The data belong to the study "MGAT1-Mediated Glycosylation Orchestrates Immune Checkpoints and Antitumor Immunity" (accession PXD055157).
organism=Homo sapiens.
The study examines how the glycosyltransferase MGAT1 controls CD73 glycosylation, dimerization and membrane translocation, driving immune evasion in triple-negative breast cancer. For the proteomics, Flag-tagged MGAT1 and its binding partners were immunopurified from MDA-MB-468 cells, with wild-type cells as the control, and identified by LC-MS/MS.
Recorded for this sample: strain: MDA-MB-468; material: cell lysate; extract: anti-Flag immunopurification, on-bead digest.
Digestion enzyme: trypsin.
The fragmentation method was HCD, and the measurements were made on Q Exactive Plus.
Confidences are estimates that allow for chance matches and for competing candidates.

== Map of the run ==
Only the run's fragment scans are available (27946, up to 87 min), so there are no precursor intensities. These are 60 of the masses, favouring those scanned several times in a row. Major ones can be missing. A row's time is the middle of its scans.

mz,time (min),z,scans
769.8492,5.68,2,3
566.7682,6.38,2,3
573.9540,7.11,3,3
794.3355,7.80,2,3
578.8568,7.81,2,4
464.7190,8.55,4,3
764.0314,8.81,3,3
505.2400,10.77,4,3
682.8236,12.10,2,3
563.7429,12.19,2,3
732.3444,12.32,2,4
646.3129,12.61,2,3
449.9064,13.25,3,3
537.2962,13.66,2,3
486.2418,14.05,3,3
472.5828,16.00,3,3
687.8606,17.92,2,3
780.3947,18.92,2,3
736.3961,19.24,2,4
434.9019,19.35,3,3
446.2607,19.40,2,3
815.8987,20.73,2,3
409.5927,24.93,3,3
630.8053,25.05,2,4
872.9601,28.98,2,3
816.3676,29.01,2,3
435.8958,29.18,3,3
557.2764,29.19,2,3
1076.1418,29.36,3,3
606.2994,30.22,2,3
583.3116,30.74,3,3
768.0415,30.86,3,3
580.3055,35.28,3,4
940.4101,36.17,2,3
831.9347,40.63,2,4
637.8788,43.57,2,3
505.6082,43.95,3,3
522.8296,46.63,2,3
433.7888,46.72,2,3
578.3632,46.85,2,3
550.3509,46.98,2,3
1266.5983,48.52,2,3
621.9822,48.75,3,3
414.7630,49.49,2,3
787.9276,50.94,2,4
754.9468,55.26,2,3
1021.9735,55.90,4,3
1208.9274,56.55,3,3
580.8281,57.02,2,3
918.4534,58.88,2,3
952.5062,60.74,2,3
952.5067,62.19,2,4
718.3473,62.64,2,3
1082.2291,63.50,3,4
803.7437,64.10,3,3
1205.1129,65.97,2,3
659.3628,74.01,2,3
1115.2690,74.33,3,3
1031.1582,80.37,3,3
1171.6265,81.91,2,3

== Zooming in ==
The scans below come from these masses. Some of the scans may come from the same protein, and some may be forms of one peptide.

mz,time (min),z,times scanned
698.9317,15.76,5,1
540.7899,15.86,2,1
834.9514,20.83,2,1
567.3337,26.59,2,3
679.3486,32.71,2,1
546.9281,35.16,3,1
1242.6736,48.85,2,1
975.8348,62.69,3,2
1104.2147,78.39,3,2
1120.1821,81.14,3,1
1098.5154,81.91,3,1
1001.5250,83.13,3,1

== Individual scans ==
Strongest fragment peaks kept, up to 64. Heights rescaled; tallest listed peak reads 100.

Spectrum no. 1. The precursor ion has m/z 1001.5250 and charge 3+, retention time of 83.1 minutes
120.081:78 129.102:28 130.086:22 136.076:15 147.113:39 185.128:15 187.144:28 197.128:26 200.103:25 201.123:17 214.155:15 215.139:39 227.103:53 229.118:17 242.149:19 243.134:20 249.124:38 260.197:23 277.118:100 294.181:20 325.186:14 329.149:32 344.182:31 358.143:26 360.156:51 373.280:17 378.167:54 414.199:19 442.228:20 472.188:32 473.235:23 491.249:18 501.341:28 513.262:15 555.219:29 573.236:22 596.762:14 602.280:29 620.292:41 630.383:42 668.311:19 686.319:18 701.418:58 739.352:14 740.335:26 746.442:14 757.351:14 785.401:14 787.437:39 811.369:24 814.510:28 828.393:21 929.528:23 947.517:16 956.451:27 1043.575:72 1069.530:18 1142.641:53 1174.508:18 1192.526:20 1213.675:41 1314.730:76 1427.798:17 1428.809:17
Peak annotations: 147.113 (y1), 260.197 (y2), 373.280 (y3), 187.144 (y3(2+)), 501.341 (y4), 630.383 (y5), 701.418 (y6), 814.510 (y7), 929.528 (y8), 1043.575 (y9), 1142.641 (y10), 1213.675 (y11), 1314.730 (y12), 1427.798 (y13), 277.118 (b2), 378.167 (b3), 491.249 (b4), 620.292 (b5), 1192.526 (b10), 129.102 (y1-H2O), 130.086 (y1-NH3), 360.156 (b3-H2O), 473.235 (b4-H2O), 602.280 (b5-H2O), 1174.508 (b10-H2O), 249.124 (a2), 185.128 (internal LA), 197.128 (internal TL-H2O), 200.103 (internal AQ), 201.123 (internal DI-CO), 214.155 (internal QI-CO), 215.139 (internal TL), 227.103 (internal EP), 229.118 (internal DI), 242.149 (internal QI), 243.134 (internal LE), 344.182 (internal ETL), 358.143 (internal PEM), 414.199 (internal NDIA), 442.228 (internal VNDI), 472.188 (internal PEMN), 573.236 (internal PEMNT), 686.319 (internal PEMNTL), 120.081 (imm. F), 1428.809 (y13 M+1)
Proposed sequence: FETLEPEMNTLAAQITAVNDIAEQLLK
ID confidence: near certain, 99%
Protein: Spectrin beta chain, non-erythrocytic 2 (SPTBN2, O15020)

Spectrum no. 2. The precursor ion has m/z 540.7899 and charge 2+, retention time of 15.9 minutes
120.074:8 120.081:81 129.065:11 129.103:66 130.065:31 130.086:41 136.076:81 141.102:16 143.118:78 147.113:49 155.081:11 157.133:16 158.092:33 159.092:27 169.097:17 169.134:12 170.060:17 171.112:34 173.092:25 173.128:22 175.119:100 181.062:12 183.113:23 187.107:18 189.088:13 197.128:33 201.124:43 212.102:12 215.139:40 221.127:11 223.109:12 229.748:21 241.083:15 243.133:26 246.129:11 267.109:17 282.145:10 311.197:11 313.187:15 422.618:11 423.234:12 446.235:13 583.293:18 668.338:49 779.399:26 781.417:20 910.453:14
Peak annotations: 175.119 (y1), 423.234 (y3), 668.338 (y6), 781.417 (y7), 910.453 (y8), 171.112 (b2), 158.092 (y1-NH3), 282.145 (b3-H2O), 143.118 (a2), 120.081 (imm. F)
Proposed sequence: GLEISGTFTR
ID confidence: likely, 80%
Protein: AP-1 complex subunit beta-1 (AP1B1, Q10567), if the peptide is right

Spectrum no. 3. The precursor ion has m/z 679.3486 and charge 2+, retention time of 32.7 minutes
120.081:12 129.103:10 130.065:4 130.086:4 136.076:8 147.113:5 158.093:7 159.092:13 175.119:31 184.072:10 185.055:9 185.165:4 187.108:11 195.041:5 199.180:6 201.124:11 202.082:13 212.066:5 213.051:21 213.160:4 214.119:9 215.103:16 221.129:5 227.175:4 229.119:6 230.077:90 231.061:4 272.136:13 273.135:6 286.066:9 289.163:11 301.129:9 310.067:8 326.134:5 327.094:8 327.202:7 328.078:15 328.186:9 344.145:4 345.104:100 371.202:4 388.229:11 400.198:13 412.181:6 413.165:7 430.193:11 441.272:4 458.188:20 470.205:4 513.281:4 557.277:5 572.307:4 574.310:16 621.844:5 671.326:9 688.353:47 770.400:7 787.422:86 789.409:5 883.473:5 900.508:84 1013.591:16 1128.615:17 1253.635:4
Peak annotations: 175.119 (y1), 289.163 (y2), 388.229 (y3), 574.310 (y4), 688.353 (y5), 787.422 (y6), 900.508 (y7), 1013.591 (y8), 1128.615 (y9), 230.077 (b2), 345.104 (b3), 458.188 (b4), 158.093 (y1-NH3), 272.136 (y2-NH3), 371.202 (y3-NH3), 671.326 (y5-NH3), 770.400 (y6-NH3), 883.473 (y7-NH3), 212.066 (b2-H2O), 213.051 (b2-NH3), 327.094 (b3-H2O), 328.078 (b3-NH3), 202.082 (a2), 430.193 (a4), 185.165 (internal IV-CO), 199.180 (internal II-CO), 201.124 (internal DI-CO), 213.160 (internal IV), 214.119 (internal VN), 227.175 (internal II), 229.119 (internal DI), 231.061 (internal DD), 273.135 (internal NW-CO), 301.129 (internal NW), 327.202 (internal IVN), 344.145 (internal DDI), 400.198 (internal VNW), 441.272 (internal DIIV), 513.281 (internal IVNW), 159.092 (imm. W)
Proposed sequence: NDDIIVNWVNR
ID confidence: near certain, 99%
Protein: Plastin-3 (PLS3, P13797)

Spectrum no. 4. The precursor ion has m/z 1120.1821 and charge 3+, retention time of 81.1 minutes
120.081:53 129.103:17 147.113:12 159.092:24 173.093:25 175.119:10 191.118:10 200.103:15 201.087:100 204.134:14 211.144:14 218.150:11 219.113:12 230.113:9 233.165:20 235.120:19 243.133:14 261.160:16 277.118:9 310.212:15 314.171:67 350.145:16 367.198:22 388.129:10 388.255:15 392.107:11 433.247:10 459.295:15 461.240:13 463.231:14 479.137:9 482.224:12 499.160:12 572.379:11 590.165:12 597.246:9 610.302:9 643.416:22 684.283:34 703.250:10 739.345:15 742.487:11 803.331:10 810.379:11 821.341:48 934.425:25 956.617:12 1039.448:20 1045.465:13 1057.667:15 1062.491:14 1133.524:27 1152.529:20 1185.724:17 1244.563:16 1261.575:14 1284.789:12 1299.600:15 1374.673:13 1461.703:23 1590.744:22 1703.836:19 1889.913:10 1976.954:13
Peak annotations: 147.113 (y1), 204.134 (y2), 367.198 (y3), 482.224 (y4), 597.246 (y5), 684.283 (y6), 821.341 (y7), 934.425 (y8), 1062.491 (y9), 1133.524 (y10), 1261.575 (y11), 1374.673 (y12), 1461.703 (y13), 1590.744 (y14), 1703.836 (y15), 1889.913 (y16), 1976.954 (y17), 201.087 (b2), 314.171 (b3), 461.240 (b4), 129.103 (y1-H2O), 803.331 (y7-H2O), 1045.465 (y9-NH3), 1244.563 (y11-NH3), 173.093 (a2), 433.247 (a4), 191.118 (internal FA-CO), 200.103 (internal AQ), 219.113 (internal FA), 233.165 (internal LF-CO), 243.133 (internal EL), 261.160 (internal LF), 392.107 (internal C[Carbamidomethyl]C[Carbamidomethyl]A), 479.137 (internal SC[Carbamidomethyl]C[Carbamidomethyl]A), 120.081 (imm. F), 159.092 (imm. W)
Proposed sequence: AELFAQSC[Carbamidomethyl]C[Carbamidomethyl]ALESWLESLQAQLHSDDYGK selected as M+2
ID confidence: very likely, 95%
Protein: Spectrin beta chain, non-erythrocytic 2 (SPTBN2, O15020)

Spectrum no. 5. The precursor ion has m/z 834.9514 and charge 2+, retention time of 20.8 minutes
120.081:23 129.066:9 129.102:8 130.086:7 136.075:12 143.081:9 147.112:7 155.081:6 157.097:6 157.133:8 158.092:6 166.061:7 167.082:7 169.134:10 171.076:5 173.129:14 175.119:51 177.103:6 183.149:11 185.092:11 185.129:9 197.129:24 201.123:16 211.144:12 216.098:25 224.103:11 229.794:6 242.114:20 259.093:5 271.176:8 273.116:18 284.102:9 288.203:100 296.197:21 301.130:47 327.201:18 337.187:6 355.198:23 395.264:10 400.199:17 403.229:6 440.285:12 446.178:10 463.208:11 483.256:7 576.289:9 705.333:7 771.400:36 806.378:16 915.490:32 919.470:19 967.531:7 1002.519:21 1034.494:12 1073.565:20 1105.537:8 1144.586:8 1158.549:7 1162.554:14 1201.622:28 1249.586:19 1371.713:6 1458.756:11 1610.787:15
Peak annotations: 175.119 (y1), 288.203 (y2), 403.229 (y3), 216.098 (b3), 158.092 (y1-NH3), 271.176 (y2-NH3), 483.256 (y8-NH3(2+))
Proposed sequence: GTGIGISTDILTHDIR
ID confidence: very likely, 90%
Protein: Protein unc-13 homolog C (UNC13C, Q8NB66)

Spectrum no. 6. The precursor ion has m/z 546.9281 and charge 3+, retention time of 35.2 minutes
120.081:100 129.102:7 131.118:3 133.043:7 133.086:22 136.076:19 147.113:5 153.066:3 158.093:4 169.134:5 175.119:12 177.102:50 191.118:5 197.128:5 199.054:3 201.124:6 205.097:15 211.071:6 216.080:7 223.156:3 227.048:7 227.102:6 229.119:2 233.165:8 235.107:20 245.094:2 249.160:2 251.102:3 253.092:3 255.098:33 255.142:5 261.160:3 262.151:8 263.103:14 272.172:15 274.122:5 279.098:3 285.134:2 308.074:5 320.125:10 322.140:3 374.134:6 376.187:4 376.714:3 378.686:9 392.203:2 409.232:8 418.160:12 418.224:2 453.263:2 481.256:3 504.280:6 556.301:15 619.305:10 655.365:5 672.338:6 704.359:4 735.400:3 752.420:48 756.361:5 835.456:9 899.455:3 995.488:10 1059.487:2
Peak annotations: 175.119 (y1), 272.172 (y2), 409.232 (y3), 556.301 (y4), 655.365 (y5), 752.420 (y6), 376.714 (y6(2+)), 899.455 (y7), 1059.487 (y8), 205.097 (b2), 320.125 (b3), 158.093 (y1-NH3), 255.142 (y2-NH3), 392.203 (y3-NH3), 735.400 (y6-NH3), 835.456 (y7-CH4SO), 995.488 (y8-CH4SO), 177.102 (a2), 169.134 (internal PV-CO), 197.128 (internal PV), 233.165 (internal FL-CO), 235.107 (internal FD-CO), 245.094 (internal M[Oxidation]P), 261.160 (internal FL), 263.103 (internal FD), 274.122 (internal LC[Carbamidomethyl]), 285.134 (internal FH), 308.074 (internal C[Carbamidomethyl]M[Oxidation]), 376.187 (internal DFL), 481.256 (internal PVFH), 120.081 (imm. F), 133.043 (imm. C(cam))
Proposed sequence: GFDFLC[Carbamidomethyl]M[Oxidation]PVFHPR
ID confidence: near certain, 99%
Protein: Protein arginine N-methyltransferase 5 (PRMT5, O14744)

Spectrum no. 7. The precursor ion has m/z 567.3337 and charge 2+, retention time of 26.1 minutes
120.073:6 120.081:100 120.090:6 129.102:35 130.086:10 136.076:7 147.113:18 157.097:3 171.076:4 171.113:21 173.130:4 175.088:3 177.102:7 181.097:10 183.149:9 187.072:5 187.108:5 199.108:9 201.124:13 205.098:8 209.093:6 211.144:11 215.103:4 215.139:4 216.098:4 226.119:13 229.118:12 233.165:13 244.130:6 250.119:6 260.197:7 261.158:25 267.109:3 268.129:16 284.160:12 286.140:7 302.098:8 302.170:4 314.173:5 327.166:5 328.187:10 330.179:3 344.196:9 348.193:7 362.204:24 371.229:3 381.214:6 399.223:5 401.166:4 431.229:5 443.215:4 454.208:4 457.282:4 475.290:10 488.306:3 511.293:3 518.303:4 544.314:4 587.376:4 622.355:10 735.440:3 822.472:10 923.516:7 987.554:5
Peak annotations: 147.113 (y1), 261.158 (y2), 362.204 (y3), 475.290 (y4), 622.355 (y5), 735.440 (y6), 822.472 (y7), 923.516 (y8), 211.144 (b2), 399.223 (b4), 987.554 (b9), 129.102 (y1-H2O), 130.086 (y1-NH3), 244.130 (y2-NH3), 344.196 (y3-H2O), 457.282 (y4-H2O), 381.214 (b4-H2O), 183.149 (a2), 371.229 (a4), 171.113 (internal PT-CO), 173.130 (internal SI-CO), 181.097 (internal PT-H2O), 199.108 (internal PT), 201.124 (internal SI), 215.139 (internal LT), 216.098 (internal TN), 268.129 (internal PTS-H2O), 284.160 (internal TSI-H2O), 286.140 (internal PTS), 302.170 (internal TSI), 330.179 (internal SIF-H2O), 348.193 (internal SIF), 120.081 (imm. F)
Proposed sequence: LPTSIFLTNK
ID confidence: near certain, 99%
Protein: Protein arginine N-methyltransferase 5 (PRMT5, O14744)

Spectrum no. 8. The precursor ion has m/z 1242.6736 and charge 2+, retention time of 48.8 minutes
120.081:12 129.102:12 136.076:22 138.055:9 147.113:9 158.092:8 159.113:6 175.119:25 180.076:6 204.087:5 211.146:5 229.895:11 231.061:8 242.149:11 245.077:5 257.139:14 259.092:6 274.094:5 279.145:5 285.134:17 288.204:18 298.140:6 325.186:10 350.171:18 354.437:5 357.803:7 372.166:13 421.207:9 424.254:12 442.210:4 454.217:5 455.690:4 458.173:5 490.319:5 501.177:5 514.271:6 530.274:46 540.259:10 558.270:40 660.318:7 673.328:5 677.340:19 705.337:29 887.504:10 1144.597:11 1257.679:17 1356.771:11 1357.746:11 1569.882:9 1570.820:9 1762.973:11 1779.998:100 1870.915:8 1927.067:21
Peak annotations: 175.119 (y1), 288.204 (y2), 887.504 (y8), 1144.597 (y10), 1257.679 (y11), 1779.998 (y16), 1927.067 (y17), 350.171 (b3), 421.207 (b4), 558.270 (b5), 705.337 (b6), 158.092 (y1-NH3), 1762.973 (y16-NH3), 540.259 (b5-H2O), 159.113 (a2), 530.274 (a5), 677.340 (a6), 211.146 (internal PI), 242.149 (internal IQ), 257.139 (internal HF-CO), 285.134 (internal HF), 325.186 (internal PIN), 372.166 (internal YAH), 424.254 (internal PINV), 120.081 (imm. F), 136.076 (imm. Y)
Proposed sequence: SVYAHFPINVVIQENGSLVEIR
ID confidence: near certain, 99%
Protein: Large ribosomal subunit protein uL6 (RPL9, P32969)

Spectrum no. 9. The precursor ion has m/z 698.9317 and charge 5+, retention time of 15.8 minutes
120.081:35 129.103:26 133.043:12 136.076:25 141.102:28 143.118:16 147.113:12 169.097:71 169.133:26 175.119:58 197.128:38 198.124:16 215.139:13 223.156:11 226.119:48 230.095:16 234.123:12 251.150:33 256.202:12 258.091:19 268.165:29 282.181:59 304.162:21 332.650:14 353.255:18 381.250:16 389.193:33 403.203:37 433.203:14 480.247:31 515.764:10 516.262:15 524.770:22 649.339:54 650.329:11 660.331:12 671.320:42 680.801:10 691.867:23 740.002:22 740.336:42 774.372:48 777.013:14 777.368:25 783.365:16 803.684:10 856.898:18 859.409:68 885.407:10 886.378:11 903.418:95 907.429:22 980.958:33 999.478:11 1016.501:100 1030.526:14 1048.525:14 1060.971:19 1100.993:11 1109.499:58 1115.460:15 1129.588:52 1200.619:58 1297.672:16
Peak annotations: 175.119 (y1), 403.203 (y3), 859.409 (y7), 671.320 (y11(2+)), 783.365 (y13(2+)), 856.898 (y14(2+)), 907.429 (y15(2+)), 980.958 (y16(2+)), 1060.971 (y17(2+)), 1109.499 (y18(2+)), 740.002 (y18(3+)), 251.150 (b2), 389.193 (b6(2+)), 1048.525 (b9), 524.770 (b9(2+)), 1100.993 (y18-NH3(2+)), 480.247 (b8-H2O(2+)), 1030.526 (b9-H2O), 515.764 (b9-H2O(2+)), 516.262 (b9-NH3(2+)), 223.156 (a2), 120.081 (imm. F), 133.043 (imm. C(cam)), 740.336 (y18(3+) M+1)
Proposed sequence: LHNFHQLSAPQPC[Carbamidomethyl]FTFSHPNRDPMIDNNR
ID confidence: very likely, 90%
Protein: Protein arginine N-methyltransferase 5 (PRMT5, O14744)
Probably mixed in: VPALLENQVEER, 2+, precursor 698.88. Ions: 197.128 (b2), 268.165 (b3), 304.162 (y2), 381.250 (b4), 433.203 (y3), 660.331 (y5), 774.372 (y6), 903.418 (y7), 1016.501 (y8), 1129.588 (y9), 1200.619 (y10), 1297.672 (y11)

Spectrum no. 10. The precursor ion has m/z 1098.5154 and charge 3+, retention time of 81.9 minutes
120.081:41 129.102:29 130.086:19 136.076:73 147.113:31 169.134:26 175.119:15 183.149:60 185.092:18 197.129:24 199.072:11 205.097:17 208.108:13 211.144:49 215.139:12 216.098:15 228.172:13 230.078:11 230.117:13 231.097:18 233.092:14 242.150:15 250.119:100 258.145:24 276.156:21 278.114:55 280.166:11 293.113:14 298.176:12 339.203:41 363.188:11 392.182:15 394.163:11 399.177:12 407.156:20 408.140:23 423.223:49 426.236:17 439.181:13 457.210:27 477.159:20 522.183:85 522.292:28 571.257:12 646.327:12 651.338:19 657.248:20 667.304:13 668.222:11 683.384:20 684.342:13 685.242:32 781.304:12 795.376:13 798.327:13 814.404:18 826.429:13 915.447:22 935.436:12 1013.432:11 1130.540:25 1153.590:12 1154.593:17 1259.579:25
Peak annotations: 147.113 (y1), 276.156 (y2), 423.223 (y3), 522.292 (y4), 651.338 (y5), 814.404 (y6), 915.447 (y7), 1130.540 (y9), 1259.579 (y10), 278.114 (b2), 407.156 (b3), 522.183 (b4), 685.242 (b5), 798.327 (b6), 129.102 (y1-H2O), 130.086 (y1-NH3), 258.145 (y2-H2O), 250.119 (a2), 657.248 (a5), 183.149 (internal PL-CO), 185.092 (internal SP), 211.144 (internal PL), 216.098 (internal QS), 230.078 (internal DN), 242.150 (internal LQ), 280.166 (internal SPL-H2O), 293.113 (internal YE), 298.176 (internal SPL), 339.203 (internal PLQ), 392.182 (internal DYL), 394.163 (internal TYE), 408.140 (internal YED), 426.236 (internal LQSP), 457.210 (internal PLMD), 571.257 (internal PLMDN), 684.342 (internal PLMDNL), 120.081 (imm. F), 136.076 (imm. Y)
Proposed sequence: [Carbamidomethyl]-GYEDYLQSPLQPLMDNLESQTYEVFEK
ID confidence: likely, 70%
Protein: Protein arginine N-methyltransferase 5 (PRMT5, O14744), if the peptide is right

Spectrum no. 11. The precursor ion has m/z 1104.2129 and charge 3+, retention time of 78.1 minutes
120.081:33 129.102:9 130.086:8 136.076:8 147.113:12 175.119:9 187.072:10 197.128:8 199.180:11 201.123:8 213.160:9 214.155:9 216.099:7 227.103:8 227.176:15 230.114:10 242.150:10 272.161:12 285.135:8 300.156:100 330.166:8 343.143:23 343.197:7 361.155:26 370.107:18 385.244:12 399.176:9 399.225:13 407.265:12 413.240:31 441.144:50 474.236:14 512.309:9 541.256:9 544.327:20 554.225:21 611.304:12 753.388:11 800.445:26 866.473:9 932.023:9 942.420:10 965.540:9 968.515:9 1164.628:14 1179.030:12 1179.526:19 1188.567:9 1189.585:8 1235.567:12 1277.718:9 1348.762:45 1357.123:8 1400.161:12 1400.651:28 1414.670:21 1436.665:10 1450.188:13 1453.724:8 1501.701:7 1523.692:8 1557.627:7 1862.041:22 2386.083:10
Peak annotations: 147.113 (y1), 407.265 (y3), 544.327 (y4), 800.445 (y7), 1188.567 (y10), 1414.670 (y12), 1501.701 (y13), 1179.030 (y21(2+)), 1235.567 (y22(2+)), 1400.161 (y25(2+)), 187.072 (b2), 300.156 (b3), 413.240 (b4), 512.309 (b5), 1453.724 (b14), 129.102 (y1-H2O), 130.086 (y1-NH3), 272.161 (a3), 385.244 (a4), 330.166 (internal SEL), 120.081 (imm. F), 1179.526 (y21(2+) M+1), 1400.651 (y25(2+) M+1)
Proposed sequence: ADIIVSELLGSFADNELSPEC[Carbamidomethyl]LDGAQHFLK plus a sodium ion in place of a proton (+21.982 Da), site not determined
ID confidence: toss-up, 40%
Protein: Protein arginine N-methyltransferase 5 (PRMT5, O14744), if the peptide is right

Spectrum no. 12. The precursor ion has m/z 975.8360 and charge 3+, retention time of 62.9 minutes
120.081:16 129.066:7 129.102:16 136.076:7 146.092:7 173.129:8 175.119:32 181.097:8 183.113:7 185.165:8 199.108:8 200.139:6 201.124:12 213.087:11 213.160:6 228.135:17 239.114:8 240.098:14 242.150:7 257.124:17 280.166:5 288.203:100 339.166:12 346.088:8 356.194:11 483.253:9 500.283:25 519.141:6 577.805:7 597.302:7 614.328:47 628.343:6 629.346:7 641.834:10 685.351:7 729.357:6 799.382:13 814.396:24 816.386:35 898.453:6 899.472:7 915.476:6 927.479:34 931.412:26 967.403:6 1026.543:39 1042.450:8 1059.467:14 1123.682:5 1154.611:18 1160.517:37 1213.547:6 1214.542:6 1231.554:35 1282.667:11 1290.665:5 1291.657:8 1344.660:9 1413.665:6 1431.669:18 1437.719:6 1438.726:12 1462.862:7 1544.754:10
Peak annotations: 175.119 (y1), 288.203 (y2), 500.283 (y4), 614.328 (y5), 729.357 (y6), 816.386 (y7), 931.412 (y8), 1059.467 (y9), 1160.517 (y10), 1231.554 (y11), 1431.669 (y13), 1544.754 (y14), 685.351 (b6), 814.396 (b7), 927.479 (b8), 1026.543 (b9), 1154.611 (b10), 577.805 (b10(2+)), 1282.667 (b11), 641.834 (b11(2+)), 483.253 (y4-NH3), 597.302 (y5-NH3), 1042.450 (y9-NH3), 1213.547 (y11-H2O), 1413.665 (y13-H2O), 173.129 (internal LS-CO), 181.097 (internal PT-H2O), 183.113 (internal LS-H2O), 185.165 (internal LV-CO), 199.108 (internal PT), 200.139 (internal VQ-CO), 201.124 (internal LS), 213.087 (internal PD), 213.160 (internal LV), 228.135 (internal VQ), 257.124 (internal QQ), 356.194 (internal VQQ), 1214.542 (y11-H2O M+1)
Proposed sequence: KPTETQELVQQVLSLATQDSDNPDLR
ID confidence: near certain, 99%
Protein: AP-1 complex subunit beta-1 (AP1B1, Q10567)

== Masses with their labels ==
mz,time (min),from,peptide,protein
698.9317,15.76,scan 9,LHNFHQLSAPQPC[Carbamidomethyl]FTFSHPNRDPMIDNNR,PRMT5
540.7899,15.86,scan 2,GLEISGTFTR (uncertain),"AP1B1, if the peptide is right"
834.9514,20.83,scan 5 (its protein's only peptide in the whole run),GTGIGISTDILTHDIR,UNC13C (rests on one peptide)
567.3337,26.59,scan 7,LPTSIFLTNK,PRMT5
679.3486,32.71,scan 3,NDDIIVNWVNR,PLS3
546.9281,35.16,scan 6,GFDFLC[Carbamidomethyl]M[Oxidation]PVFHPR,PRMT5
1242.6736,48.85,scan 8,SVYAHFPINVVIQENGSLVEIR,RPL9
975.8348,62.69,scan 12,KPTETQELVQQVLSLATQDSDNPDLR,AP1B1
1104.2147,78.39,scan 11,"ADIIVSELLGSFADNELSPEC[Carbamidomethyl]LDGAQHFLK and a sodium ion in place of a proton (+21.982 Da), position not fixed by the fragments (only a guess)","PRMT5, if the peptide is right"
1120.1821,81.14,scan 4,AELFAQSC[Carbamidomethyl]C[Carbamidomethyl]ALESWLESLQAQLHSDDYGK selected as M+2,SPTBN2
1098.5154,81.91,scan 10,[Carbamidomethyl]-GYEDYLQSPLQPLMDNLESQTYEVFEK (uncertain),"PRMT5, if the peptide is right"
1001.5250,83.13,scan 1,FETLEPEMNTLAAQITAVNDIAEQLLK,SPTBN2

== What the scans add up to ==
- Scans 1 and 4: 2 peptides of Spectrin beta chain, non-erythrocytic 2 (SPTBN2, O15020). These scans cover residues 894-920 and 1385-1413 of its 2390 residues.
- Scans 6, 7 and 9: 3 peptides of Protein arginine N-methyltransferase 5 (PRMT5, O14744). These scans cover residues 37-49, 231-240 and 506-534 of its 637 residues. Scans 10 and 11 may belong here too.